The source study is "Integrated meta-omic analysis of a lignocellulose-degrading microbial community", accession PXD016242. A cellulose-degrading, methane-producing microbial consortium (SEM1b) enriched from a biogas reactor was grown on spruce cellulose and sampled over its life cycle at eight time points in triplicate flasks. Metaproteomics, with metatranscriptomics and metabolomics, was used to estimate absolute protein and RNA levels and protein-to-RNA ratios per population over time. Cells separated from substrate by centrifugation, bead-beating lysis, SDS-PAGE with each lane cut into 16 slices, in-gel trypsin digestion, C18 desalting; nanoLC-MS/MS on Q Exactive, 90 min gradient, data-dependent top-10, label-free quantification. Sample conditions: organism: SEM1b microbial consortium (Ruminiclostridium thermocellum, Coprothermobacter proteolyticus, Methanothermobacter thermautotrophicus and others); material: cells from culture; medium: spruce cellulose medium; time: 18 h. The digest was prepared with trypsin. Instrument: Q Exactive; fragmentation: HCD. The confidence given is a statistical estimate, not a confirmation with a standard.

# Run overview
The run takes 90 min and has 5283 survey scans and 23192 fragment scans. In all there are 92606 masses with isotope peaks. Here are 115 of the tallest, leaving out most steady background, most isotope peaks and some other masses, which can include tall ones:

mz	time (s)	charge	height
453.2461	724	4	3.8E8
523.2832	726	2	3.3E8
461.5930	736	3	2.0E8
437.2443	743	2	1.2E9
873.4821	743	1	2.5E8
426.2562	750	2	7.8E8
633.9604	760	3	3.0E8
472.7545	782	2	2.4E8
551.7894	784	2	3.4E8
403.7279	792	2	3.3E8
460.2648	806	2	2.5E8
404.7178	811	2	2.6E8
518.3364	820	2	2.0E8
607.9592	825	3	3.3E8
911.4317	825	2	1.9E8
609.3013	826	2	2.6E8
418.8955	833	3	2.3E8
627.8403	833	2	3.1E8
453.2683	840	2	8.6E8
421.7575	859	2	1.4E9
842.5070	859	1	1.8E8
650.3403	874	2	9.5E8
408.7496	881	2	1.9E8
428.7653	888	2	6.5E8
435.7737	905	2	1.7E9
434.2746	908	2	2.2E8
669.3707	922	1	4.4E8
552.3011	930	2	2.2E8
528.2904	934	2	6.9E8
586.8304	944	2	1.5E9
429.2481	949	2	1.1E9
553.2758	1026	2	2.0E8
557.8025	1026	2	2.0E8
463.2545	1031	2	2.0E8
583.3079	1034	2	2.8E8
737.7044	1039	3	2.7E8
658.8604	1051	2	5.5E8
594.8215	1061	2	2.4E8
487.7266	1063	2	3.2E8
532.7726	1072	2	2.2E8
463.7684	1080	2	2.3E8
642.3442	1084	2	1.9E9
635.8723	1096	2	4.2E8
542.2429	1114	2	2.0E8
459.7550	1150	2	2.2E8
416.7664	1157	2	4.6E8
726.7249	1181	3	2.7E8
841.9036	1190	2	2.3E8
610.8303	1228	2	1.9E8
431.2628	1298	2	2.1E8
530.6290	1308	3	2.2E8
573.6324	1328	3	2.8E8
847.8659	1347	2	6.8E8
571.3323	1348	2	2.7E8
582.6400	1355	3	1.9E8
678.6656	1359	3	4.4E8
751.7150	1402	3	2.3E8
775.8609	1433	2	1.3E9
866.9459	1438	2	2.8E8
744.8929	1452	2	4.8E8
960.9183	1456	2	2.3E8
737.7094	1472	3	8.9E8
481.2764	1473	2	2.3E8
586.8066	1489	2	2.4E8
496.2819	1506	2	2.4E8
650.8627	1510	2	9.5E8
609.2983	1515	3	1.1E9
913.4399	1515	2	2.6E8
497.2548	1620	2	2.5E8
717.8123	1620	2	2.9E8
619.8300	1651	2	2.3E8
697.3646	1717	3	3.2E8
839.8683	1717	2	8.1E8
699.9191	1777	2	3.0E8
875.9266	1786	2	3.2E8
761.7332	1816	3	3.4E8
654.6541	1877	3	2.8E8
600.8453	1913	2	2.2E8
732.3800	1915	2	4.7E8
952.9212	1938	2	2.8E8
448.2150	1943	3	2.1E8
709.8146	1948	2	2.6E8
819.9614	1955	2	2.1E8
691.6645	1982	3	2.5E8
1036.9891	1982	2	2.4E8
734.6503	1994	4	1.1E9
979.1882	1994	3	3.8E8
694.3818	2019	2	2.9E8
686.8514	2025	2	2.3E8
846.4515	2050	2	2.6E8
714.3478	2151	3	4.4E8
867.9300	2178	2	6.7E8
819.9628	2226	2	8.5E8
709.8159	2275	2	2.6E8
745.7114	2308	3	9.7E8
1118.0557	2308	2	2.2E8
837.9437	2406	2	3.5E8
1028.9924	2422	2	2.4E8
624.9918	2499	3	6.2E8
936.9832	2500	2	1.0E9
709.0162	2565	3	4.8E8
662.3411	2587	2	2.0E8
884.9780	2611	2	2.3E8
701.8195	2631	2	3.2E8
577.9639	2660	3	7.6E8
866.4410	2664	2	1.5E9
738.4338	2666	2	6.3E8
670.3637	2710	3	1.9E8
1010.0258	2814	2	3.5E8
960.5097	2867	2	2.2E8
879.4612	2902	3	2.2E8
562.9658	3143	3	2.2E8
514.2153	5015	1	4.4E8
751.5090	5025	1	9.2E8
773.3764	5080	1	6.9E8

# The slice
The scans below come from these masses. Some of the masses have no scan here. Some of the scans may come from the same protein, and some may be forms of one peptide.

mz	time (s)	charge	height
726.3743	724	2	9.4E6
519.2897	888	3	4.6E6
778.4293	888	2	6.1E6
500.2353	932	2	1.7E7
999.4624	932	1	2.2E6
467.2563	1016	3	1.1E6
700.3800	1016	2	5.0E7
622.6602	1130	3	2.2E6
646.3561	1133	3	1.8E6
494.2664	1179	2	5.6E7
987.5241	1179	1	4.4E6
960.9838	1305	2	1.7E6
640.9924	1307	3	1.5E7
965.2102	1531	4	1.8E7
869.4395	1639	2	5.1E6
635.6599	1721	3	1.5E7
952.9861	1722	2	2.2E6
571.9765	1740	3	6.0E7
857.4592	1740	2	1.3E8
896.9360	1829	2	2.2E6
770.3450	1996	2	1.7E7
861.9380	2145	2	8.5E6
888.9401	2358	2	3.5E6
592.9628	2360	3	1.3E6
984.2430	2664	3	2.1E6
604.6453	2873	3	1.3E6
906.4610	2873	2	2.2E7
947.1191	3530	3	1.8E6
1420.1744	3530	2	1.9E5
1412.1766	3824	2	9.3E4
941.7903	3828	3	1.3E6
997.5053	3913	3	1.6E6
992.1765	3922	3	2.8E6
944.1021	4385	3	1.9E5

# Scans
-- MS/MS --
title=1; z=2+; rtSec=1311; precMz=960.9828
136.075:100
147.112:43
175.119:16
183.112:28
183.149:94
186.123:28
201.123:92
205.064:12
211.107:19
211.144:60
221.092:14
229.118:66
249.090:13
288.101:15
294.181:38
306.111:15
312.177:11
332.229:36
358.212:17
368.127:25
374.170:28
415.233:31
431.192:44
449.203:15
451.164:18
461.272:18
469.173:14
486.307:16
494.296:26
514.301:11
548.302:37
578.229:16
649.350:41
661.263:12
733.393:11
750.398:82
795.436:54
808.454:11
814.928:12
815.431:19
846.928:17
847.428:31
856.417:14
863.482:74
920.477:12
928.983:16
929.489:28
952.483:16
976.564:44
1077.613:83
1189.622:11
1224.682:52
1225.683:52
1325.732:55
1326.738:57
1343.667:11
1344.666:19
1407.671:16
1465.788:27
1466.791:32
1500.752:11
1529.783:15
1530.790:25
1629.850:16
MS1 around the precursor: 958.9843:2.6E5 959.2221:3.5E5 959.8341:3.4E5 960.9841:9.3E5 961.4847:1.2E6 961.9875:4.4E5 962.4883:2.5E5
Match: EVYGM(+15.99)TFTLLTTSEGKK
Posterior probability: 0.99
Next best: none
Interpreted peaks: 136.075 -> Imm-Y; 147.112 -> y1; 186.123 -> internal-GK; 201.123 -> a2; 205.064 -> internal-GM(+15.99); 211.107 -> b2-H2O; 221.092 -> internal-YG; 229.118 -> b2; 249.090 -> internal-M(+15.99)T; 288.101 -> internal-GM(+15.99)T-H2O; 306.111 -> internal-GM(+15.99)T; 332.229 -> y3; 368.127 -> internal-YGM(+15.99); 374.170 -> b3-H2O; 431.192 -> b4-H2O; 449.203 -> b4; 461.272 -> y4; 469.173 -> internal-YGM(+15.99)T; 548.302 -> y5; 578.229 -> b5-H2O; 649.350 -> y6; 750.398 -> y7; 814.928 -> y15-CH4SO++; 815.431 -> y15-CH4SO++ isotope; 846.928 -> y15++; 847.428 -> y15++ isotope; 863.482 -> y8; 928.983 -> precursor-CH4SO++; 929.489 -> precursor-CH4SO++ isotope; 976.564 -> y9; 1077.613 -> y10; 1224.682 -> y11; 1225.683 -> y11 isotope; 1325.732 -> y12; 1326.738 -> y12 isotope; 1465.788 -> y14-CH4SO; 1466.791 -> y14-CH4SO isotope; 1529.783 -> y14; 1530.790 -> y14 isotope

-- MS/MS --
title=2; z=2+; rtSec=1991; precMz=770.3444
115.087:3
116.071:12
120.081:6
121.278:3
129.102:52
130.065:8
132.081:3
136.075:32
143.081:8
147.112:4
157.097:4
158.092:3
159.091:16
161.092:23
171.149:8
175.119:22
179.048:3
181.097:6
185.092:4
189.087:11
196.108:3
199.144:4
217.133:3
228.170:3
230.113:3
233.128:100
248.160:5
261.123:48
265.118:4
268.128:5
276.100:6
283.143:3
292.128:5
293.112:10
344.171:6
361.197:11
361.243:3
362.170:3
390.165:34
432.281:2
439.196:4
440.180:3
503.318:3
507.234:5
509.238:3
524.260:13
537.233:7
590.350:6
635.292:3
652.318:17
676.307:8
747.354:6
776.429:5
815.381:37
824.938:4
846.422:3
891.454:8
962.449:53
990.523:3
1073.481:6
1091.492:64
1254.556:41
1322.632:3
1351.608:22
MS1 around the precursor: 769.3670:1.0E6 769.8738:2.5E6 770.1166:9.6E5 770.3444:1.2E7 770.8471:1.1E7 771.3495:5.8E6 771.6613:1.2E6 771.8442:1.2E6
Match: TSPYEFYQYWR
Posterior probability: 0.90
Next best: none
Interpreted peaks: 120.081 -> Imm-F; 136.075 -> Imm-Y; 157.097 -> internal-SP-CO; 158.092 -> y1-NH3; 159.091 -> Imm-W; 161.092 -> a2; 175.119 -> y1; 185.092 -> internal-SP; 189.087 -> b2; 233.128 -> internal-PY-CO; 261.123 -> internal-PY; 265.118 -> internal-YE-CO; 268.128 -> b3-H2O; 292.128 -> internal-YQ; 293.112 -> internal-YE; 344.171 -> y2-NH3; 361.197 -> y2; 390.165 -> internal-PYE; 439.196 -> internal-FYQ; 440.180 -> internal-YEF; 507.234 -> y3-NH3; 524.260 -> y3; 537.233 -> internal-PYEF; 635.292 -> y4-NH3; 652.318 -> y4; 676.307 -> y9++; 815.381 -> y5; 962.449 -> y6; 1073.481 -> y7-H2O; 1091.492 -> y7; 1254.556 -> y8; 1351.608 -> y9

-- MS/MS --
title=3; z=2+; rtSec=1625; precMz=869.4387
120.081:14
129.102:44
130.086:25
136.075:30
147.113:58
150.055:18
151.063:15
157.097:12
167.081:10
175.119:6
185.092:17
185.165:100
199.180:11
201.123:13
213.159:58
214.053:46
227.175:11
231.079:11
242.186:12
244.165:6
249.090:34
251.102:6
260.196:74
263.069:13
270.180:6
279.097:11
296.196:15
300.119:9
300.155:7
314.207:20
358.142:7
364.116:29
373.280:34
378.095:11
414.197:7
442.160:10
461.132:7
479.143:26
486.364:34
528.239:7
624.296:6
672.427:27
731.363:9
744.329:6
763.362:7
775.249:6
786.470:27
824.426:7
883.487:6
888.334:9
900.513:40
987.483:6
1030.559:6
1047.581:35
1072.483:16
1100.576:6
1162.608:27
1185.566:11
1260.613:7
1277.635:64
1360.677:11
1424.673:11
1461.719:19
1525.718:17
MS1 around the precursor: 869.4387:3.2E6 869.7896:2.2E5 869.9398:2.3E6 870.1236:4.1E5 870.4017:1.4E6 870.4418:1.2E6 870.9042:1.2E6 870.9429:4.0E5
Match: LVTM(+15.99)DDFNNGELIIK
Posterior probability: 0.99
Next best: none
Interpreted peaks: 120.081 -> Imm-F; 129.102 -> y1-H2O; 130.086 -> y1-NH3; 147.113 -> y1; 185.165 -> a2; 199.180 -> internal-LI-CO; 201.123 -> internal-VT; 213.159 -> b2; 227.175 -> internal-LI; 231.079 -> internal-TM(+15.99)-H2O; 242.186 -> y2-H2O; 249.090 -> internal-TM(+15.99); 260.196 -> y2; 263.069 -> internal-M(+15.99)D; 296.196 -> b3-H2O; 300.155 -> internal-GEL; 314.207 -> b3; 364.116 -> internal-TM(+15.99)D; 373.280 -> y3; 378.095 -> internal-M(+15.99)DD; 414.197 -> internal-NGEL; 479.143 -> internal-TM(+15.99)DD; 486.364 -> y4; 672.427 -> y6; 731.363 -> y13-CH4SO++; 763.362 -> y13++; 786.470 -> y7; 883.487 -> y8-NH3; 900.513 -> y8; 1030.559 -> y9-NH3; 1047.581 -> y9; 1162.608 -> y10; 1260.613 -> y11-NH3; 1277.635 -> y11; 1360.677 -> y12-CH4SO; 1424.673 -> y12; 1461.719 -> y13-CH4SO; 1525.718 -> y13

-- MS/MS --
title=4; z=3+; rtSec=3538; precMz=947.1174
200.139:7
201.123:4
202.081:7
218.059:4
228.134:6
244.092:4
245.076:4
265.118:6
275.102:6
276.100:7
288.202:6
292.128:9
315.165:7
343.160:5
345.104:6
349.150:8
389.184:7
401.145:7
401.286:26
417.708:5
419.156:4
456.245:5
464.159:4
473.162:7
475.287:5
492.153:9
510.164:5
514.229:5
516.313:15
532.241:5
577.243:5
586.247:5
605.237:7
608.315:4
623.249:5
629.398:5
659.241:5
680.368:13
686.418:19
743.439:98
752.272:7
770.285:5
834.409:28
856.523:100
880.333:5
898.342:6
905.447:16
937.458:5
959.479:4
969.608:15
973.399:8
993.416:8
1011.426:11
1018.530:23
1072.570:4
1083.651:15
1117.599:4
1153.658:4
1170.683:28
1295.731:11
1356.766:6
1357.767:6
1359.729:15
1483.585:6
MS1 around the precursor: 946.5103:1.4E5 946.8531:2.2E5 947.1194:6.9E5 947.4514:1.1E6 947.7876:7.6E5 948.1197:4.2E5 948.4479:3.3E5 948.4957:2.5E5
Match: EYGC(+57.02)IM(+15.99)QLGGDDQWSNILGGIDLIR
Posterior probability: 0.99
Next best: none
Interpreted peaks: 200.139 -> internal-NI-CO; 202.081 -> internal-SN; 218.059 -> internal-GC(+57.02); 228.134 -> internal-NI; 244.092 -> internal-DQ; 265.118 -> a2; 275.102 -> b2-H2O; 276.100 -> internal-M(+15.99)Q; 288.202 -> y2; 315.165 -> internal-SNI; 343.160 -> internal-LGGD; 345.104 -> internal-GGDD; 389.184 -> internal-IM(+15.99)Q; 401.286 -> y3; 492.153 -> b4-H2O; 510.164 -> b4; 516.313 -> y4; 605.237 -> b5-H2O; 623.249 -> b5; 629.398 -> y5; 686.418 -> y6; 743.439 -> y7; 752.272 -> b6-H2O; 770.285 -> b6; 856.523 -> y8; 880.333 -> b7-H2O; 898.342 -> b7; 969.608 -> y9; 993.416 -> b8-H2O; 1011.426 -> b8; 1083.651 -> y10; 1153.658 -> y11-NH3; 1170.683 -> y11; 1356.766 -> y12; 1357.767 -> y12 isotope; 1483.585 -> b13
Probably mixed in: IAADEM(+15.99)FGLSIDELNSVLAPENYVGR, charge 3, m/z 947.14; its peaks: 608.315 -> y5; 834.409 -> y7; 905.447 -> y8; 1018.530 -> y9; 1117.599 -> y10

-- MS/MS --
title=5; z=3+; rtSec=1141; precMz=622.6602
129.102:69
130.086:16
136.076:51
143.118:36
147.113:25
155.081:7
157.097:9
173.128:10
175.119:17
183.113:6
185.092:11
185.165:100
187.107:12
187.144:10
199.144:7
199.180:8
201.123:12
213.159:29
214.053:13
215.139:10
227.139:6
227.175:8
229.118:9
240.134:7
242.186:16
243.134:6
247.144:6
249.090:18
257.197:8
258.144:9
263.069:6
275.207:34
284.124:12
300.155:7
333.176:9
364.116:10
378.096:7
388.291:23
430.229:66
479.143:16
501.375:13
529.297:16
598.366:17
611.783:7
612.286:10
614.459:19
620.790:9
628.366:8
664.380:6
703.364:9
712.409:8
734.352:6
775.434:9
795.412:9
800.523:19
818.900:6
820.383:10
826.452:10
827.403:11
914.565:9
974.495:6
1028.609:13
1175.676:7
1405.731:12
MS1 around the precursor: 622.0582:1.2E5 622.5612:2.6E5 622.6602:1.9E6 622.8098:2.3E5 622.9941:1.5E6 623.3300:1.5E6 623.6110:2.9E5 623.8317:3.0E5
Compared with scan 3, the neutral mass is about 128.10 Da heavier. Shared peaks include that scan's b2 and y1. Shifted by that mass: scan 3's y2 to 388.291 (y3 here), y3 to 501.375 (y4 here), y4 to 614.459 (y5 here), y6 to 800.523 (y7 here), y7 to 914.565 (y8 here).
Match: LVTM(+15.99)DDFNNGELIIKK
Posterior probability: 0.99
Next best: none
Interpreted peaks: 129.102 -> y1-H2O; 130.086 -> y1-NH3; 147.113 -> y1; 185.165 -> a2; 213.159 -> b2; 257.197 -> y2-H2O; 275.207 -> y2; 300.155 -> internal-GEL; 364.116 -> internal-TM(+15.99)D; 378.096 -> internal-M(+15.99)DD; 388.291 -> y3; 479.143 -> internal-TM(+15.99)DD; 501.375 -> y4; 614.459 -> y5; 703.364 -> y12++; 795.412 -> y14-CH4SO++; 800.523 -> y7; 818.900 -> y14-NH3++; 827.403 -> y14++; 914.565 -> y8; 1028.609 -> y9; 1175.676 -> y10; 1405.731 -> y12

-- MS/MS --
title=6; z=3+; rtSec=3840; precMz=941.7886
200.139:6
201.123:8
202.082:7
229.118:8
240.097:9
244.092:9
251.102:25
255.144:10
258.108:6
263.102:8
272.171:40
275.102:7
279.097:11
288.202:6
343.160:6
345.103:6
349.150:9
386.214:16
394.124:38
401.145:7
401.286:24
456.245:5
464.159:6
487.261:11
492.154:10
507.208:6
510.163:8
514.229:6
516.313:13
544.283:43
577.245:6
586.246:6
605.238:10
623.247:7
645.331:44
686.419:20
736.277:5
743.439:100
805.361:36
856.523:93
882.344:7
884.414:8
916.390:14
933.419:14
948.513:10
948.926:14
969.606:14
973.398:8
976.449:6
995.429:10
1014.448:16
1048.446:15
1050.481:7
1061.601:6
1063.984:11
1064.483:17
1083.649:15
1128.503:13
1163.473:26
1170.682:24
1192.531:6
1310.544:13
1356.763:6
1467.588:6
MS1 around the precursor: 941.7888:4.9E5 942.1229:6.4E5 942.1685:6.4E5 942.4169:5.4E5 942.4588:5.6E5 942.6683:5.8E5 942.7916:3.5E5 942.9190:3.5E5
Compared with scan 4, this peptide measures about 15.99 Da lighter. Shared peaks include scan 4's y4, y6, y7, y8, y9, y10, y11 and y12. Moved by the same mass: that scan's b7 to 882.344, b8 to 995.429, b13 to 1467.588.
Match: EYGC(+57.02)IMQLGGDDQWSNILGGIDLIR
Posterior probability: 0.99
Next best: none
Interpreted peaks: 275.102 -> b2-H2O; 288.202 -> y2; 343.160 -> internal-LGGD; 345.103 -> internal-GGDD; 401.286 -> y3; 492.154 -> b4-H2O; 510.163 -> b4; 516.313 -> y4; 605.238 -> b5-H2O; 623.247 -> b5; 686.419 -> y6; 736.277 -> b6-H2O; 743.439 -> y7; 856.523 -> y8; 882.344 -> b7; 969.606 -> y9; 995.429 -> b8; 1083.649 -> y10; 1170.682 -> y11; 1356.763 -> y12; 1467.588 -> b13

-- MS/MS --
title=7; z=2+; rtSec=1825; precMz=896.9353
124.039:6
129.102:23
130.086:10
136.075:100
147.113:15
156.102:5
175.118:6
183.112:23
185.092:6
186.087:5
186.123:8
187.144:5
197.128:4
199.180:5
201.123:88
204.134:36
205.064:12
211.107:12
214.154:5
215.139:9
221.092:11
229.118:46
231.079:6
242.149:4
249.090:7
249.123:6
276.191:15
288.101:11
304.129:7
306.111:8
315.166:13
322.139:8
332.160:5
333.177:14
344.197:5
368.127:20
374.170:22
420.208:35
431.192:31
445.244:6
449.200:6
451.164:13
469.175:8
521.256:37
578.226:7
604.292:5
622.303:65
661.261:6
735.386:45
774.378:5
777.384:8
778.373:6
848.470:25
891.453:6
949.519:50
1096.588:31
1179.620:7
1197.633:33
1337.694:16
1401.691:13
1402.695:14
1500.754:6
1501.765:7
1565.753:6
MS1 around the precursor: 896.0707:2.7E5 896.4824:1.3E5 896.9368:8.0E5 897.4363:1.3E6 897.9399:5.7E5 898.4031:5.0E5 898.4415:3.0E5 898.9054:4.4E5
Against scan 1, this peptide measures about 128.10 Da lighter. Recurring here: that scan's b2, b4 and y1. Shifted by that mass: that scan's y3 to 204.134 (y2 here), y4 to 333.177 (y3 here), y5 to 420.208 (y4 here), y6 to 521.256 (y5 here), y7 to 622.303 (y6 here).
Match: EVYGM(+15.99)TFTLLTTSEGK
Posterior probability: 0.99
Next best: none
Interpreted peaks: 129.102 -> y1-H2O; 130.086 -> y1-NH3; 136.075 -> Imm-Y; 147.113 -> y1; 186.123 -> y2-H2O; 187.144 -> internal-TL-CO; 197.128 -> internal-TL-H2O; 201.123 -> a2; 204.134 -> y2; 205.064 -> internal-GM(+15.99); 211.107 -> b2-H2O; 215.139 -> internal-TL; 221.092 -> internal-YG; 229.118 -> b2; 231.079 -> internal-M(+15.99)T-H2O; 249.090 -> internal-M(+15.99)T; 249.123 -> internal-TF; 288.101 -> internal-GM(+15.99)T-H2O; 306.111 -> internal-GM(+15.99)T; 315.166 -> y3-H2O; 333.177 -> y3; 368.127 -> internal-YGM(+15.99); 374.170 -> b3-H2O; 420.208 -> y4; 431.192 -> b4-H2O; 449.200 -> b4; 469.175 -> internal-YGM(+15.99)T; 521.256 -> y5; 578.226 -> b5-H2O; 604.292 -> y6-H2O; 622.303 -> y6; 735.386 -> y7; 848.470 -> y8; 949.519 -> y9; 1096.588 -> y10; 1179.620 -> y11-H2O; 1197.633 -> y11; 1337.694 -> y13-CH4SO; 1401.691 -> y13; 1402.695 -> y13 isotope; 1500.754 -> y14-CH4SO; 1501.765 -> y14-CH4SO isotope

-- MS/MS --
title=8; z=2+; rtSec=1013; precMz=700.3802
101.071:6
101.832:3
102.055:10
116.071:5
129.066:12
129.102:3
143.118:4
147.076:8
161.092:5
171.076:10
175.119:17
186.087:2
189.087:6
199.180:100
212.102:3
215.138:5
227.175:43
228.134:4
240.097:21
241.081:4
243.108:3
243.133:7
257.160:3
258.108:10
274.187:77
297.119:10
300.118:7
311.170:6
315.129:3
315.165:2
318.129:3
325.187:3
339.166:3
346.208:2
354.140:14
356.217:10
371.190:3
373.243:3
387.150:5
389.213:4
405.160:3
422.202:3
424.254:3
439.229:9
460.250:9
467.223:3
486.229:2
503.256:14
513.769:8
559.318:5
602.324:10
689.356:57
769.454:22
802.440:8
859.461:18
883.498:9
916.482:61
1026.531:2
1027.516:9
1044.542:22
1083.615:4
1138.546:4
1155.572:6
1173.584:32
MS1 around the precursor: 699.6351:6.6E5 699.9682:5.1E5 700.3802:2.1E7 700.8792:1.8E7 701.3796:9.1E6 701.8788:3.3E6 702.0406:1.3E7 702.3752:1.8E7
Match: LIEQGGISVNDVR
Posterior probability: 0.99
Next best: none
Interpreted peaks: 101.071 -> Imm-Q; 102.055 -> Imm-E; 175.119 -> y1; 186.087 -> internal-QG; 199.180 -> a2; 215.138 -> internal-IE-CO; 227.175 -> b2; 228.134 -> internal-GGI; 240.097 -> internal-EQ-H2O; 243.108 -> internal-QGG; 243.133 -> internal-IE; 257.160 -> y2-NH3; 258.108 -> internal-EQ; 274.187 -> y2; 297.119 -> internal-EQG-H2O; 315.129 -> internal-EQG; 315.165 -> internal-GGIS; 356.217 -> b3; 371.190 -> internal-IEQ; 389.213 -> y3; 486.229 -> y4-NH3; 503.256 -> y4; 513.769 -> y10-H2O++; 602.324 -> y5; 689.356 -> y6; 802.440 -> y7; 859.461 -> y8; 916.482 -> y9; 1026.531 -> y10-H2O; 1027.516 -> y10-NH3; 1044.542 -> y10; 1155.572 -> y11-H2O; 1173.584 -> y11

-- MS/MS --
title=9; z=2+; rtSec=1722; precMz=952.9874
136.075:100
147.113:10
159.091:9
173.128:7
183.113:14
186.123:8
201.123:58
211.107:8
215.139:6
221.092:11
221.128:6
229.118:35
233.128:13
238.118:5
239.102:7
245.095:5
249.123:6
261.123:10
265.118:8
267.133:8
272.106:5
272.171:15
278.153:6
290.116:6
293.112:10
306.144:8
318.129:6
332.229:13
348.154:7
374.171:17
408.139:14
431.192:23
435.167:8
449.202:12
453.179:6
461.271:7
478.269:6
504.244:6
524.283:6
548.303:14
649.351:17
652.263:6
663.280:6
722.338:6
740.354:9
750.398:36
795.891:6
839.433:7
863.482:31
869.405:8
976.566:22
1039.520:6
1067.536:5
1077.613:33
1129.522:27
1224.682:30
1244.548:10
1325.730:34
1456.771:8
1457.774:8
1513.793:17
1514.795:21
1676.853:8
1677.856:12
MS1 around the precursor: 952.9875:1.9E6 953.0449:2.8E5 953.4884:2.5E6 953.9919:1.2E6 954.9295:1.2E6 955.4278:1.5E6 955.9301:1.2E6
Compared with scan 1, this peptide measures about 15.99 Da lighter. Shared peaks include scan 1's y5, y6, y7, y8, y9, y10, y11 and y12. Shifted by that mass: that scan's y14 to 1513.793.
Match: EVYGMTFTLLTTSEGKK
Posterior probability: 0.99
Next best: none
Interpreted peaks: 136.075 -> Imm-Y; 147.113 -> y1; 186.123 -> internal-GK; 201.123 -> a2; 211.107 -> b2-H2O; 215.139 -> internal-TL; 221.092 -> internal-YG; 221.128 -> internal-TF-CO; 229.118 -> b2; 249.123 -> internal-TF; 272.106 -> internal-GMT-H2O; 290.116 -> internal-GMT; 318.129 -> internal-TSE; 332.229 -> y3; 374.171 -> b3-H2O; 431.192 -> b4-H2O; 449.202 -> b4; 453.179 -> internal-YGMT; 461.271 -> y4; 548.303 -> y5; 649.351 -> y6; 663.280 -> b6-H2O; 750.398 -> y7; 863.482 -> y8; 976.566 -> y9; 1077.613 -> y10; 1224.682 -> y11; 1325.730 -> y12; 1456.771 -> y13; 1457.774 -> y13 isotope; 1513.793 -> y14; 1514.795 -> y14 isotope; 1676.853 -> y15; 1677.856 -> y15 isotope

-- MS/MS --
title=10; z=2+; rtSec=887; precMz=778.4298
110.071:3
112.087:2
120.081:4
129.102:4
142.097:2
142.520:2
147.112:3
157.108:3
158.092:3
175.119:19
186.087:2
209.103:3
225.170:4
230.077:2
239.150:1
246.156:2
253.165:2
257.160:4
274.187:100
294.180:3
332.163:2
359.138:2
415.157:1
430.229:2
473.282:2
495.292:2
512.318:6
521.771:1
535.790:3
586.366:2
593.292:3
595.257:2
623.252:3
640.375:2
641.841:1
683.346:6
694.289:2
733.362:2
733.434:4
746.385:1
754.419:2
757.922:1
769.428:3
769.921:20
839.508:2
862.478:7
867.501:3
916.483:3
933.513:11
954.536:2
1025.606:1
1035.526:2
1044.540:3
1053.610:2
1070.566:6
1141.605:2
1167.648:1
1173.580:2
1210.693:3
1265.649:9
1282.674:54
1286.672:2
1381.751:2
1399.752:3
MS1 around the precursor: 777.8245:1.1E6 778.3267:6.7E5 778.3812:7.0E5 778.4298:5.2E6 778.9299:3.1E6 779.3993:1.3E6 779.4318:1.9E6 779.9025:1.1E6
Against scan 8, this peptide measures about 156.10 Da heavier. Shared peaks include scan 8's y1, y2, y9, y10 and y11. Moved by the same mass: scan 8's b3 to 512.318 (b4 here).
Match: RLIEQGGISVNDVR
Posterior probability: 0.99
Next best: none
Interpreted peaks: 112.087 -> Imm-R-NH3; 157.108 -> y1-H2O; 158.092 -> y1-NH3; 175.119 -> y1; 230.077 -> internal-ND; 253.165 -> b2-NH3; 257.160 -> y2-NH3; 274.187 -> y2; 495.292 -> b4-NH3; 512.318 -> b4; 640.375 -> b5; 641.841 -> b12++; 754.419 -> b7; 769.428 -> precursor-H2O++; 769.921 -> precursor-NH3++; 839.508 -> a8; 867.501 -> b8; 916.483 -> y9; 954.536 -> b9; 1025.606 -> a10; 1044.540 -> y10; 1053.610 -> b10; 1167.648 -> b11; 1173.580 -> y11; 1265.649 -> b12-NH3; 1282.674 -> b12; 1286.672 -> y12; 1381.751 -> b13; 1399.752 -> y13
Probably mixed in: GGANDAHAEFLAQVR, charge 2, m/z 778.38; its peaks: 186.087 -> b3; 415.157 -> b5; 473.282 -> y4; 586.366 -> y5; 623.252 -> b7; 694.289 -> b8; 733.434 -> y6; 862.478 -> y7; 933.513 -> y8; 1070.566 -> y9; 1141.605 -> y10

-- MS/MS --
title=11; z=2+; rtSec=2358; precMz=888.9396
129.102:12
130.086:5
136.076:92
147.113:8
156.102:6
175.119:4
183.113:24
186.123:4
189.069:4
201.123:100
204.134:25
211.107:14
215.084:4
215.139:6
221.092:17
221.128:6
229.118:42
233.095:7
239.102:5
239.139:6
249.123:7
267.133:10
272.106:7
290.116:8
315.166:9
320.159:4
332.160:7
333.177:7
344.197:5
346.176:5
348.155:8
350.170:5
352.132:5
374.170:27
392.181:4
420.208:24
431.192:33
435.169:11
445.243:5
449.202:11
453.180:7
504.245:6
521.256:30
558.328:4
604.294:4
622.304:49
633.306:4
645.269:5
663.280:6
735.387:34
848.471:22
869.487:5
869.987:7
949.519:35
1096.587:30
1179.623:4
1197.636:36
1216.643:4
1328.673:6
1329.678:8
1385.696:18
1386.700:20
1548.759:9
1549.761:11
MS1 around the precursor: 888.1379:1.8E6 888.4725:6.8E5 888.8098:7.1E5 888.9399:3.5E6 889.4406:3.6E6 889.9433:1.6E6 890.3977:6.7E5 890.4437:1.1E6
Compared with scan 7, this peptide measures about 15.99 Da lighter. Shared peaks include scan 7's y4, y5, y6, y7, y8, y9, y10 and y11. Shifted by that mass: that scan's y13 to 1385.696.
Match: EVYGMTFTLLTTSEGK
Posterior probability: 0.99
Next best: none
Interpreted peaks: 129.102 -> y1-H2O; 130.086 -> y1-NH3; 136.076 -> Imm-Y; 147.113 -> y1; 186.123 -> y2-H2O; 189.069 -> internal-GM; 201.123 -> a2; 204.134 -> y2; 211.107 -> b2-H2O; 215.084 -> internal-MT-H2O; 215.139 -> internal-TL; 221.092 -> internal-YG; 221.128 -> internal-TF-CO; 229.118 -> b2; 233.095 -> internal-MT; 249.123 -> internal-TF; 272.106 -> internal-GMT-H2O; 290.116 -> internal-GMT; 315.166 -> y3-H2O; 320.159 -> internal-VYG; 332.160 -> internal-TFT-H2O; 333.177 -> y3; 350.170 -> internal-TFT; 352.132 -> internal-YGM; 374.170 -> b3-H2O; 392.181 -> b3; 420.208 -> y4; 431.192 -> b4-H2O; 449.202 -> b4; 453.180 -> internal-YGMT; 521.256 -> y5; 604.294 -> y6-H2O; 622.304 -> y6; 663.280 -> b6-H2O; 735.387 -> y7; 848.471 -> y8; 949.519 -> y9; 1096.587 -> y10; 1179.623 -> y11-H2O; 1197.636 -> y11; 1328.673 -> y12; 1329.678 -> y12 isotope; 1385.696 -> y13; 1386.700 -> y13 isotope; 1548.759 -> y14; 1549.761 -> y14 isotope

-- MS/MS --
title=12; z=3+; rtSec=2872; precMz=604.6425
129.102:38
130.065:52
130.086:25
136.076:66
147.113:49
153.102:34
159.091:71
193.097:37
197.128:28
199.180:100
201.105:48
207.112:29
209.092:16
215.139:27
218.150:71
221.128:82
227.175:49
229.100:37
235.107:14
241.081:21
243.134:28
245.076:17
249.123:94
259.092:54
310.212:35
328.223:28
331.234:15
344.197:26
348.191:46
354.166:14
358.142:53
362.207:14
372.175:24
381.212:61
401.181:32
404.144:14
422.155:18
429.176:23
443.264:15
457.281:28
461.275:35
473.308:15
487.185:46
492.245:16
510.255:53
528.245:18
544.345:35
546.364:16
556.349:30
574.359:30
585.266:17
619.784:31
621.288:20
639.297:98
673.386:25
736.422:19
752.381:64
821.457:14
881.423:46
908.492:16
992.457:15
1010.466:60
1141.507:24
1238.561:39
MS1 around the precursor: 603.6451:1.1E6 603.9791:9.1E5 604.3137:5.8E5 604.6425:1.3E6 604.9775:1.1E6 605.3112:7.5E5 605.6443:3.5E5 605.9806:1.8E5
Match: LLTFVPMEEIEEYAK
Posterior probability: 0.99
Next best: none
Interpreted peaks: 129.102 -> y1-H2O; 130.086 -> y1-NH3; 136.076 -> Imm-Y; 147.113 -> y1; 197.128 -> internal-VP; 199.180 -> a2; 201.105 -> internal-PM-CO; 207.112 -> internal-YA-CO; 215.139 -> internal-LT; 218.150 -> y2; 221.128 -> internal-TF-CO; 227.175 -> b2; 229.100 -> internal-PM; 235.107 -> internal-YA; 241.081 -> internal-EE-H2O; 243.134 -> internal-EI; 249.123 -> internal-TF; 259.092 -> internal-EE; 310.212 -> b3-H2O; 328.223 -> b3; 344.197 -> internal-FVP; 348.191 -> internal-TFV; 354.166 -> internal-EEI-H2O; 358.142 -> internal-PME; 362.207 -> internal-LTF; 372.175 -> internal-EEI; 381.212 -> y3; 404.144 -> internal-EEY-H2O; 422.155 -> internal-EEY; 457.281 -> b4-H2O; 461.275 -> internal-LTFV; 487.185 -> internal-PMEE; 492.245 -> y4-H2O; 510.255 -> y4; 546.364 -> a5; 556.349 -> b5-H2O; 574.359 -> b5; 619.784 -> y10++; 621.288 -> y5-H2O; 639.297 -> y5; 752.381 -> y6; 881.423 -> y7; 992.457 -> y8-H2O; 1010.466 -> y8; 1141.507 -> y9; 1238.561 -> y10
Probably mixed in: EPGYVGLWSFEAAALAK, charge 3, m/z 603.64; its peaks: 331.234 -> y3; 473.308 -> y5; 544.345 -> y6; 673.386 -> y7

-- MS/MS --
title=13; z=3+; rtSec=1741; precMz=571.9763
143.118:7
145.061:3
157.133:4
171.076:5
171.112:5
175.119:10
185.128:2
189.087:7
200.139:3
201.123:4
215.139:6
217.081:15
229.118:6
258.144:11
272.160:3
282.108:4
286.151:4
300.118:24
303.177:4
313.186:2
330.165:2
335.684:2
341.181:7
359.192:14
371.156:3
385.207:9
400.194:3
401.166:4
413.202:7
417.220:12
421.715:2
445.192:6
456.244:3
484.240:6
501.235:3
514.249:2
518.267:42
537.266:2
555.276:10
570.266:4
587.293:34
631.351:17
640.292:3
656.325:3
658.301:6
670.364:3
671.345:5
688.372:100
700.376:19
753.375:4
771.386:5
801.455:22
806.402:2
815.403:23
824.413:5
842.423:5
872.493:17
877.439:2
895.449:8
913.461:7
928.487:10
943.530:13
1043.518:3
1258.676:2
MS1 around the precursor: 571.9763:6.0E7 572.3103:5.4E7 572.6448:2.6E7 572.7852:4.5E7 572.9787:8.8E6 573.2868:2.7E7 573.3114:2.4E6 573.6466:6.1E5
Match: AGLTAEDIAALGITNQR
Posterior probability: 0.75
Next best: something else, 0.25
Interpreted peaks: 143.118 -> internal-GL-CO; 157.133 -> internal-IA-CO; 171.112 -> internal-GL; 175.119 -> y1; 185.128 -> internal-IA; 201.123 -> internal-DI-CO; 215.139 -> internal-LT; 229.118 -> internal-DI; 272.160 -> internal-GLT; 286.151 -> y2-NH3; 303.177 -> y2; 313.186 -> internal-AALG; 335.684 -> y6-H2O++; 400.194 -> y3-NH3; 417.220 -> y3; 501.235 -> y4-NH3; 518.267 -> y4; 631.351 -> y5; 640.292 -> b7-H2O; 658.301 -> b7; 670.364 -> y6-H2O; 671.345 -> y6-NH3; 688.372 -> y6; 753.375 -> b8-H2O; 771.386 -> b8; 801.455 -> y7; 824.413 -> b9-H2O; 842.423 -> b9; 872.493 -> y8; 895.449 -> b10-H2O; 913.461 -> b10; 943.530 -> y9

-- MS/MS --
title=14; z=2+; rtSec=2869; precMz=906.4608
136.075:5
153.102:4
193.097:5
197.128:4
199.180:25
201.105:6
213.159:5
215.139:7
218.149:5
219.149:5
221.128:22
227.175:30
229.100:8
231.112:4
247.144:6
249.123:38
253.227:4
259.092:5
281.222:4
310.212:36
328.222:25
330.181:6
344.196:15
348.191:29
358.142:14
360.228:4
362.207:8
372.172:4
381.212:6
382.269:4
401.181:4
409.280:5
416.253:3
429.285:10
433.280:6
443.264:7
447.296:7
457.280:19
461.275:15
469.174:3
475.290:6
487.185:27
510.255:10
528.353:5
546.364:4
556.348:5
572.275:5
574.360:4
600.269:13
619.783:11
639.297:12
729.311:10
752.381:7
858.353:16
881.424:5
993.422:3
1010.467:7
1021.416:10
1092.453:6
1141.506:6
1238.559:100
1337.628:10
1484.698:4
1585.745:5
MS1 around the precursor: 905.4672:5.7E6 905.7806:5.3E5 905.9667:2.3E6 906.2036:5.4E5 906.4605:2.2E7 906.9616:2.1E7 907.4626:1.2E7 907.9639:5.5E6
The same neutral mass as scan 12, at another charge and at about the same time. Shared peaks include scan 12's y4, y5, y6, y7, y8, y9, y10 and y10++.
Match: LLTFVPMEEIEEYAK
Posterior probability: 0.99
Next best: none
Interpreted peaks: 136.075 -> Imm-Y; 197.128 -> internal-VP; 199.180 -> a2; 201.105 -> internal-PM-CO; 215.139 -> internal-LT; 218.149 -> y2; 219.149 -> internal-FV-CO; 221.128 -> internal-TF-CO; 227.175 -> b2; 229.100 -> internal-PM; 231.112 -> internal-TF-H2O; 247.144 -> internal-FV; 249.123 -> internal-TF; 259.092 -> internal-EE; 310.212 -> b3-H2O; 328.222 -> b3; 330.181 -> internal-TFV-H2O; 344.196 -> internal-FVP; 348.191 -> internal-TFV; 358.142 -> internal-PME; 362.207 -> internal-LTF; 381.212 -> y3; 447.296 -> a4; 457.280 -> b4-H2O; 461.275 -> internal-LTFV; 475.290 -> b4; 487.185 -> internal-PMEE; 510.255 -> y4; 546.364 -> a5; 556.348 -> b5-H2O; 574.360 -> b5; 600.269 -> internal-PMEEI; 619.783 -> y10++; 639.297 -> y5; 729.311 -> internal-PMEEIE; 752.381 -> y6; 881.424 -> y7; 1010.467 -> y8; 1141.506 -> y9; 1238.559 -> y10; 1337.628 -> y11; 1484.698 -> y12; 1585.745 -> y13

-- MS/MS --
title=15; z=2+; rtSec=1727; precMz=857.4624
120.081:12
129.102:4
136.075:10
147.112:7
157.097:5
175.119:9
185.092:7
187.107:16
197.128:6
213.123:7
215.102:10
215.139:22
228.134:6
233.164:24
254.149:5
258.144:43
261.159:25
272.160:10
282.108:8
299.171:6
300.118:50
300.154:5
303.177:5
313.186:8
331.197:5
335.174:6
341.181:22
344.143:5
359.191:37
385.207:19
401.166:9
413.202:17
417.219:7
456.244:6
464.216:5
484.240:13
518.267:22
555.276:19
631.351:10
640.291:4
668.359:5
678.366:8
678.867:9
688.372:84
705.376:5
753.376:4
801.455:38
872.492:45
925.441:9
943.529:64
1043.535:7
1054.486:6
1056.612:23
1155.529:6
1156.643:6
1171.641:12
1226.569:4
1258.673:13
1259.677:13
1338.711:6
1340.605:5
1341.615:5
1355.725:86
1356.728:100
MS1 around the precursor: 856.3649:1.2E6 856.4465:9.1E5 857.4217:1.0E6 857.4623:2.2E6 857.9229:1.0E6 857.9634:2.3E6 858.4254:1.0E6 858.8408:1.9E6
Match: AGLTAEDIAALGITNQR
Posterior probability: 0.75
Next best: something else, 0.25
Interpreted peaks: 175.119 -> y1; 254.149 -> internal-GLT-H2O; 272.160 -> internal-GLT; 300.154 -> internal-DIA; 303.177 -> y2; 313.186 -> internal-AALG; 417.219 -> y3; 518.267 -> y4; 631.351 -> y5; 640.291 -> b7-H2O; 688.372 -> y6; 753.376 -> b8-H2O; 801.455 -> y7; 872.492 -> y8; 943.529 -> y9; 1056.612 -> y10; 1171.641 -> y11

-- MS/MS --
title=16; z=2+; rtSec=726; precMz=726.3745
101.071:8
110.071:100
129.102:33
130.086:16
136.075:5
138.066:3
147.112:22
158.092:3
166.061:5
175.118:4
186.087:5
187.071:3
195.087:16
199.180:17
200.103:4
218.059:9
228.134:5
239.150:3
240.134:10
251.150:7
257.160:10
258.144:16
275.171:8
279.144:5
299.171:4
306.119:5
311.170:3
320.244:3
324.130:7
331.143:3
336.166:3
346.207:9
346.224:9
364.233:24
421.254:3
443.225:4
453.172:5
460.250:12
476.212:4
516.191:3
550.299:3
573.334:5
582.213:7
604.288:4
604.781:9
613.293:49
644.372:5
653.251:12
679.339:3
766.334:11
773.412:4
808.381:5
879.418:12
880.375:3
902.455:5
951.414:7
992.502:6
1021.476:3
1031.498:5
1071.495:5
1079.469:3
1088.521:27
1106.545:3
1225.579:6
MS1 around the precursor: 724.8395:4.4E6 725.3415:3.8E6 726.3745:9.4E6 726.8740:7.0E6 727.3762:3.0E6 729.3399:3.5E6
Match: LIHGEEEALNAQK
Posterior probability: 0.90
Next best: none
Interpreted peaks: 101.071 -> Imm-Q; 110.071 -> Imm-H; 129.102 -> y1-H2O; 130.086 -> y1-NH3; 147.112 -> y1; 158.092 -> internal-NA-CO; 186.087 -> internal-NA; 187.071 -> internal-GE; 195.087 -> internal-HG; 199.180 -> a2; 200.103 -> internal-AQ; 228.134 -> internal-LN; 251.150 -> internal-IH; 257.160 -> y2-H2O; 258.144 -> y2-NH3; 275.171 -> y2; 299.171 -> internal-ALN; 306.119 -> internal-HGE-H2O; 324.130 -> internal-HGE; 346.207 -> y3; 346.224 -> b3-H2O; 364.233 -> b3; 421.254 -> b4; 443.225 -> y4-NH3; 453.172 -> internal-HGEE; 460.250 -> y4; 550.299 -> b5; 573.334 -> y5; 604.288 -> y11-H2O++; 604.781 -> y11-NH3++; 613.293 -> y11++; 644.372 -> y6; 679.339 -> b6; 773.412 -> y7; 808.381 -> b7; 879.418 -> b8; 902.455 -> y8; 992.502 -> b9; 1031.498 -> y9; 1071.495 -> y10-NH3; 1088.521 -> y10; 1106.545 -> b10; 1225.579 -> y11

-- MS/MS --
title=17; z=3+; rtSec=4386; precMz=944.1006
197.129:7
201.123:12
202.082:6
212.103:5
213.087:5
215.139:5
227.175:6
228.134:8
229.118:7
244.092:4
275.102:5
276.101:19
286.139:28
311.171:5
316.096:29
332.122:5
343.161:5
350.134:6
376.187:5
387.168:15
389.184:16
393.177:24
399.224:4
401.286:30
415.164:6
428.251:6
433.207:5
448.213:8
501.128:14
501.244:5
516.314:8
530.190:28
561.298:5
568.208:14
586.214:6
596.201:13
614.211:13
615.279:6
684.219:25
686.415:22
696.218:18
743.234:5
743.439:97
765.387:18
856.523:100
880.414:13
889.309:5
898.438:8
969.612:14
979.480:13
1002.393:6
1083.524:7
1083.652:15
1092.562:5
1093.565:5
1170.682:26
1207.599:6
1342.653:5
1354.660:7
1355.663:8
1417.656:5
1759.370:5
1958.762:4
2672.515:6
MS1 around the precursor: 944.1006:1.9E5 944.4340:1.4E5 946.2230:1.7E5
Relative to scan 4, the neutral mass is about 9.05 Da lighter. The peaks in common include that scan's y3, y4, y6, y7, y8, y9, y10 and y11. Shifted by that mass: that scan's b5 to 614.211, b7 to 889.309, b8 to 1002.393.
Match: EYGC(+47.98)IM(+15.99)QLGGDDQWSNILGGIDLIR
Posterior probability: 0.90
Next best: none
Interpreted peaks: 201.123 -> internal-ID-CO; 202.082 -> internal-SN; 227.175 -> internal-IL; 228.134 -> internal-NI; 229.118 -> internal-ID; 244.092 -> internal-DQ; 275.102 -> b2-H2O; 276.101 -> internal-M(+15.99)Q; 286.139 -> internal-GID; 332.122 -> b3-H2O; 343.161 -> internal-LGGD; 350.134 -> b3; 389.184 -> internal-IM(+15.99)Q; 399.224 -> internal-GIDL; 401.286 -> y3; 428.251 -> internal-SNIL; 501.128 -> b4; 501.244 -> internal-WSNI; 516.314 -> y4; 586.214 -> a5; 596.201 -> b5-H2O; 614.211 -> b5; 686.415 -> y6; 743.234 -> b6-H2O; 743.439 -> y7; 856.523 -> y8; 889.309 -> b7; 969.612 -> y9; 1002.393 -> b8; 1083.652 -> y10; 1170.682 -> y11

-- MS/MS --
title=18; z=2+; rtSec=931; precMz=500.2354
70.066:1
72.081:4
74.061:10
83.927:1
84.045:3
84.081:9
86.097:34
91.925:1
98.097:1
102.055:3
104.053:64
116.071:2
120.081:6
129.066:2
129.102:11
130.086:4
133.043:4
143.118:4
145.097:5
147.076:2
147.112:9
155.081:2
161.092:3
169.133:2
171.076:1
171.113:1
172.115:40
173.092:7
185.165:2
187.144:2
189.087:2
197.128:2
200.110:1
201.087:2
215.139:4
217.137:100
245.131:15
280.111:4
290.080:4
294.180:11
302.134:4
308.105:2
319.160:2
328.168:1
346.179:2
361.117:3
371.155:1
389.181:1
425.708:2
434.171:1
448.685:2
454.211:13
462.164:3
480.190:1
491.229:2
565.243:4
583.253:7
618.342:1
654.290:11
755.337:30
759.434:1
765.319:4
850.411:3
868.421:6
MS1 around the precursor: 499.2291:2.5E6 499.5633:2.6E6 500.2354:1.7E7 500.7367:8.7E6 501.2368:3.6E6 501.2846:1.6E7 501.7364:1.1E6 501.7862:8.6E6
Match: MLTAEC(+57.02)FK
Posterior probability: 0.99
Next best: none
Interpreted peaks: 74.061 -> Imm-T; 84.045 -> Imm-E-H2O; 84.081 -> Imm-K-NH3; 86.097 -> Imm-L/I; 102.055 -> Imm-E; 104.053 -> Imm-M; 120.081 -> Imm-F; 129.102 -> y1-H2O; 130.086 -> y1-NH3; 133.043 -> Imm-C(cam); 145.097 -> internal-TA-CO; 147.112 -> y1; 155.081 -> internal-TA-H2O; 173.092 -> internal-TA; 187.144 -> internal-LT-CO; 197.128 -> internal-LT-H2O; 201.087 -> internal-AE; 215.139 -> internal-LT; 217.137 -> a2; 245.131 -> b2; 280.111 -> internal-C(+57.02)F-CO; 290.080 -> internal-EC(+57.02); 294.180 -> y2; 302.134 -> internal-TAE; 308.105 -> internal-C(+57.02)F; 328.168 -> b3-H2O; 346.179 -> b3; 361.117 -> internal-AEC(+57.02); 425.708 -> y7-H2O++; 454.211 -> y3; 462.164 -> internal-TAEC(+57.02); 491.229 -> precursor-H2O++; 565.243 -> y4-H2O; 583.253 -> y4; 654.290 -> y5; 755.337 -> y6; 850.411 -> y7-H2O; 868.421 -> y7

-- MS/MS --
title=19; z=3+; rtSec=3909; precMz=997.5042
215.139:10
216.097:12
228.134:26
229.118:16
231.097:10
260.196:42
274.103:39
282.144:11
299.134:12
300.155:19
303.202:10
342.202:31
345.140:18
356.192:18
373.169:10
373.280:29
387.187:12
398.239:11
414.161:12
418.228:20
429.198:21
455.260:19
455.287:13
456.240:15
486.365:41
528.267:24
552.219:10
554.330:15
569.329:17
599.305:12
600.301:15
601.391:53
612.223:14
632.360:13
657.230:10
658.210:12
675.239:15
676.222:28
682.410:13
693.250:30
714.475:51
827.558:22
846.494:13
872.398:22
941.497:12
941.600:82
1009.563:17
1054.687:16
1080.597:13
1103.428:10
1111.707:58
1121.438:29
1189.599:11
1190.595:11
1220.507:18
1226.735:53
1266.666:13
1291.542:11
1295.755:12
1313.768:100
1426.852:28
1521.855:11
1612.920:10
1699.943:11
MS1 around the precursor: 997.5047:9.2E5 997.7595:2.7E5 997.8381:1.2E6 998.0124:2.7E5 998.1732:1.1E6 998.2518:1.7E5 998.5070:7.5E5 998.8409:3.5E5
Match: GASTDNM(+15.99)PTTEVASGELSN(+0.98)GINIIDLLLK
Posterior probability: 0.99
Next best: none
Interpreted peaks: 216.097 -> b3; 228.134 -> internal-IN; 229.118 -> internal-EV; 231.097 -> internal-TE; 260.196 -> y2; 274.103 -> internal-SGE; 282.144 -> internal-PTT-H2O; 299.134 -> b4-H2O; 300.155 -> internal-PTT; 342.202 -> internal-IID; 345.140 -> internal-ASGE; 373.169 -> internal-LSN(+0.98)G; 373.280 -> y3; 387.187 -> internal-EVAS; 398.239 -> internal-GINI; 414.161 -> b5-H2O; 429.198 -> internal-PTTE; 455.287 -> internal-IIDL; 486.365 -> y4; 528.267 -> internal-PTTEV; 599.305 -> internal-PTTEVA; 601.391 -> y5; 675.239 -> b7-H2O; 676.222 -> b7-NH3; 693.250 -> b7; 714.475 -> y6; 827.558 -> y7; 941.600 -> y8; 1054.687 -> y9; 1103.428 -> b11-H2O; 1111.707 -> y10; 1121.438 -> b11; 1220.507 -> b12; 1226.735 -> y11; 1291.542 -> b13; 1295.755 -> y12-H2O; 1313.768 -> y12; 1426.852 -> y13; 1612.920 -> y15; 1699.943 -> y16

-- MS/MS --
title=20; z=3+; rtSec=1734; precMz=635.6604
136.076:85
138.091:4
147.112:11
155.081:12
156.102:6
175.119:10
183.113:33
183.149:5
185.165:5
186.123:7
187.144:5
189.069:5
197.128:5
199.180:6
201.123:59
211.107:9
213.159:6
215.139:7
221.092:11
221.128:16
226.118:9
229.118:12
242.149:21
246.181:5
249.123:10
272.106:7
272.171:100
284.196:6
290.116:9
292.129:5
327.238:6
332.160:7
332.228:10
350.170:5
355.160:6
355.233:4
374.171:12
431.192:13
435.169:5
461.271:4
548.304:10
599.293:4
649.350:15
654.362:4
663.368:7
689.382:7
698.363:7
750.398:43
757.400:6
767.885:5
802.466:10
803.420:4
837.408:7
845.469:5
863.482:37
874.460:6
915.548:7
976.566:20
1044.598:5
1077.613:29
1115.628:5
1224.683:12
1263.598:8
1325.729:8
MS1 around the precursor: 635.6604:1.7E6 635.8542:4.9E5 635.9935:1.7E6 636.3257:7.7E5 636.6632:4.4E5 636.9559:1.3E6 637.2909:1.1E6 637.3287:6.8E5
Same neutral mass as scan 9, at another charge and at about the same time. Recurring here: scan 9's y5, y6, y7, y8, y9, y10, y11 and y12.
Match: EVYGMTFTLLTTSEGKK
Posterior probability: 0.99
Next best: none
Interpreted peaks: 136.076 -> Imm-Y; 147.112 -> y1; 186.123 -> internal-GK; 187.144 -> internal-TL-CO; 189.069 -> internal-GM; 197.128 -> internal-TL-H2O; 201.123 -> a2; 211.107 -> b2-H2O; 215.139 -> internal-TL; 221.092 -> internal-YG; 221.128 -> internal-TF-CO; 229.118 -> b2; 249.123 -> internal-TF; 272.106 -> internal-GMT-H2O; 290.116 -> internal-GMT; 332.160 -> internal-TFT-H2O; 332.228 -> y3; 350.170 -> internal-TFT; 374.171 -> b3-H2O; 431.192 -> b4-H2O; 461.271 -> y4; 548.304 -> y5; 649.350 -> y6; 654.362 -> y12-H2O++; 663.368 -> y12++; 750.398 -> y7; 757.400 -> y14++; 845.469 -> y8-H2O; 863.482 -> y8; 976.566 -> y9; 1077.613 -> y10; 1224.683 -> y11; 1325.729 -> y12

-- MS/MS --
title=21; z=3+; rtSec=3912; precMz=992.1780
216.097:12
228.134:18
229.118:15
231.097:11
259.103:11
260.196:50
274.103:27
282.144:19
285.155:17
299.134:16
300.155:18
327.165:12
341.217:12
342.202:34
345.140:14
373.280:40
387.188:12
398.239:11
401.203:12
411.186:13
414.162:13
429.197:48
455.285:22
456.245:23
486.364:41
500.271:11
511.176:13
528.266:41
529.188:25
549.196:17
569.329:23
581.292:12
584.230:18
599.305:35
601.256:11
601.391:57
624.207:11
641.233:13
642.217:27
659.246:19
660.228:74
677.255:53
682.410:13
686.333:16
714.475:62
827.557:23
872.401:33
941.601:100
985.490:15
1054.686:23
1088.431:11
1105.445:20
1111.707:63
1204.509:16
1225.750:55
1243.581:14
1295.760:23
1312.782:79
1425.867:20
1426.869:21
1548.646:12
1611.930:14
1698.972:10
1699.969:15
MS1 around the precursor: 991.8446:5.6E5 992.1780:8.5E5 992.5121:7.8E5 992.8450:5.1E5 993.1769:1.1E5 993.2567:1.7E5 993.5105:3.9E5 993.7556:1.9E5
Match: GASTDNMPTTEVASGELSNGINIIDLLLK selected as M+1
Posterior probability: 0.99
Next best: none
Interpreted peaks: 216.097 -> b3; 228.134 -> internal-IN; 229.118 -> internal-EV; 231.097 -> internal-TE; 259.103 -> internal-SNG; 260.196 -> y2; 274.103 -> internal-SGE; 282.144 -> internal-PTT-H2O; 285.155 -> internal-NGI; 299.134 -> b4-H2O; 300.155 -> internal-PTT; 341.217 -> internal-INI; 342.202 -> internal-IID; 345.140 -> internal-ASGE; 373.280 -> y3; 387.188 -> internal-EVAS; 398.239 -> internal-GINI; 401.203 -> internal-TEVA; 414.162 -> b5-H2O; 429.197 -> internal-PTTE; 455.285 -> internal-IIDL; 456.245 -> internal-NIID; 486.364 -> y4; 528.266 -> internal-PTTEV; 529.188 -> b6-NH3; 599.305 -> internal-PTTEVA; 601.391 -> y5; 659.246 -> b7-H2O; 660.228 -> b7-NH3; 677.255 -> b7; 714.475 -> y6; 827.557 -> y7; 941.601 -> y8; 1054.686 -> y9; 1105.445 -> b11; 1111.707 -> y10; 1204.509 -> b12; 1225.750 -> y11; 1295.760 -> y12-NH3; 1312.782 -> y12; 1425.867 -> y13; 1426.869 -> y13 isotope; 1548.646 -> b16; 1611.930 -> y15; 1698.972 -> y16; 1699.969 -> y16 isotope

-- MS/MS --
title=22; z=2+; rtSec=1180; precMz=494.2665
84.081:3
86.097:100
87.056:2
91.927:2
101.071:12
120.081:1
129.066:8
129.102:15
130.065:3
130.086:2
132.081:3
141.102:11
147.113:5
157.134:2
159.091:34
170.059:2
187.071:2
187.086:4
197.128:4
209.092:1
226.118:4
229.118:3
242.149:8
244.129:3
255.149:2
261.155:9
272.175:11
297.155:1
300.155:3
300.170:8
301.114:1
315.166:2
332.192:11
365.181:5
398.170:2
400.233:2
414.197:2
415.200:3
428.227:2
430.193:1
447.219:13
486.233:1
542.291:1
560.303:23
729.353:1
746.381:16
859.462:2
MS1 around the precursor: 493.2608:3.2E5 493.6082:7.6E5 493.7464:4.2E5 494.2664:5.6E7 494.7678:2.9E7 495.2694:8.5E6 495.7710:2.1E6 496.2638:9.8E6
Match: GALWLDANK
Posterior probability: 0.99
Next best: none
Interpreted peaks: 84.081 -> Imm-K-NH3; 86.097 -> Imm-L/I; 87.056 -> Imm-N; 101.071 -> a2; 129.066 -> b2; 129.102 -> y1-H2O; 130.086 -> y1-NH3; 147.113 -> y1; 159.091 -> Imm-W; 187.071 -> internal-DA; 229.118 -> internal-LD; 242.149 -> b3; 244.129 -> y2-NH3; 261.155 -> y2; 272.175 -> internal-LW-CO; 300.155 -> internal-LDA; 300.170 -> internal-LW; 301.114 -> internal-DAN; 315.166 -> y3-NH3; 332.192 -> y3; 365.181 -> y6-NH3++; 400.233 -> a4; 414.197 -> internal-LDAN; 428.227 -> b4; 430.193 -> y4-NH3; 447.219 -> y4; 486.233 -> internal-WLDA; 542.291 -> y5-H2O; 560.303 -> y5; 729.353 -> y6-NH3; 746.381 -> y6; 859.462 -> y7

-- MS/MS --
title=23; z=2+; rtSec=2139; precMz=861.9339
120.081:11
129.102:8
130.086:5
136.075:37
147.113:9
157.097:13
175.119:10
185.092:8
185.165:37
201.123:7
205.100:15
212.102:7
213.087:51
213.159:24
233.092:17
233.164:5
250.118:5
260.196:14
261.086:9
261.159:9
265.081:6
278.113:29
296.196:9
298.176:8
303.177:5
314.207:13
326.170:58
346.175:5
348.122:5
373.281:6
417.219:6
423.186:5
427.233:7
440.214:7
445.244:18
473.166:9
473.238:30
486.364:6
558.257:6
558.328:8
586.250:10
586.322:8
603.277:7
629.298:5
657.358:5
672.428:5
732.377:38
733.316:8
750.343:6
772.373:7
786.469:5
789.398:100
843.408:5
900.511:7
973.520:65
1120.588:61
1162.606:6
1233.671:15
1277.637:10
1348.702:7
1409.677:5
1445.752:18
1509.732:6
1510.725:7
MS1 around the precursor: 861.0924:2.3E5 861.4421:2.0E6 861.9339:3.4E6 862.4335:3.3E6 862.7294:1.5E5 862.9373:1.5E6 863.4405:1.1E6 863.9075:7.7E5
Match: LVTMDDFNNGELIIK selected as M+1
Posterior probability: 0.75
Next best: something else, 0.25
Interpreted peaks: 120.081 -> Imm-F; 129.102 -> y1-H2O; 130.086 -> y1-NH3; 147.113 -> y1; 185.165 -> a2; 213.159 -> b2; 260.196 -> y2; 296.196 -> b3-H2O; 314.207 -> b3; 348.122 -> internal-TMD; 373.281 -> y3; 427.233 -> b4-H2O; 445.244 -> b4; 486.364 -> y4; 672.428 -> y6; 786.469 -> y7; 900.511 -> y8; 1162.606 -> y10; 1277.637 -> y11; 1509.732 -> y13; 1510.725 -> y13 isotope

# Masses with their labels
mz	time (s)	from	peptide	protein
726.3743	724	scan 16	LIHGEEEALNAQK	tyrS
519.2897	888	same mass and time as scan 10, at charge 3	RLIEQGGISVNDVR	tyrS
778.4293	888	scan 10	RLIEQGGISVNDVR	tyrS
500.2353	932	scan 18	MLTAEC(+57.02)FK	tyrS
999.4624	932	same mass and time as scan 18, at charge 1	MLTAEC(+57.02)FK	tyrS
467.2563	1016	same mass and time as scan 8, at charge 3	LIEQGGISVNDVR	tyrS
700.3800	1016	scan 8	LIEQGGISVNDVR	tyrS
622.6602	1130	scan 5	LVTM(+15.99)DDFNNGELIIKK	tyrS
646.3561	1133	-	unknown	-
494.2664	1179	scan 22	GALWLDANK	tyrS
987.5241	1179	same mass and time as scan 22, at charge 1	GALWLDANK	tyrS
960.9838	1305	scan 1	EVYGM(+15.99)TFTLLTTSEGKK	tyrS
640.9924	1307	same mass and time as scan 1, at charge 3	EVYGM(+15.99)TFTLLTTSEGKK	tyrS
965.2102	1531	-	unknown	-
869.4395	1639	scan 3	LVTM(+15.99)DDFNNGELIIK	tyrS
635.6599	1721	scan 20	EVYGMTFTLLTTSEGKK	tyrS
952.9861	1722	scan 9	EVYGMTFTLLTTSEGKK	tyrS
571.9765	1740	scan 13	AGLTAEDIAALGITNQR (uncertain)	-
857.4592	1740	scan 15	AGLTAEDIAALGITNQR (uncertain)	-
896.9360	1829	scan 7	EVYGM(+15.99)TFTLLTTSEGK	tyrS
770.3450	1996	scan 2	TSPYEFYQYWR	tyrS
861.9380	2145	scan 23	LVTMDDFNNGELIIK selected as M+1 (uncertain)	tyrS, if the peptide is right
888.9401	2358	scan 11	EVYGMTFTLLTTSEGK	tyrS
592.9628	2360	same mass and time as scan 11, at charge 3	EVYGMTFTLLTTSEGK	tyrS
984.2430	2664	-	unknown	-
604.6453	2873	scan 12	LLTFVPMEEIEEYAK	tyrS
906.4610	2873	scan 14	LLTFVPMEEIEEYAK	tyrS
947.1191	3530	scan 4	EYGC(+57.02)IM(+15.99)QLGGDDQWSNILGGIDLIR	tyrS
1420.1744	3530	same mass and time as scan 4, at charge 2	EYGC(+57.02)IM(+15.99)QLGGDDQWSNILGGIDLIR	tyrS
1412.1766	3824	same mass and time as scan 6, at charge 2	EYGC(+57.02)IMQLGGDDQWSNILGGIDLIR	tyrS
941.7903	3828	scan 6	EYGC(+57.02)IMQLGGDDQWSNILGGIDLIR	tyrS
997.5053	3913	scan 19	GASTDNM(+15.99)PTTEVASGELSN(+0.98)GINIIDLLLK	tyrS
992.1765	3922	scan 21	GASTDNMPTTEVASGELSNGINIIDLLLK selected as M+1	tyrS
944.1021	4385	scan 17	EYGC(+47.98)IM(+15.99)QLGGDDQWSNILGGIDLIR	tyrS

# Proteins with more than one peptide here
- Scans 1, 2, 3, 4, 5, 6, 7, 8, 9, 10, 11, 12, 14, 16, 17, 18, 19, 20, 21 and 22: 13 peptides of Tyrosine--tRNA ligase (tyrS, A3DDC9, Acetivibrio thermocellus). These scans cover residues 147-154, 182-206, 212-228, 235-254, 267-281, 301-313, 322-350, 362-375 and 382-397 of its 408 residues. Scan 23 may belong here too.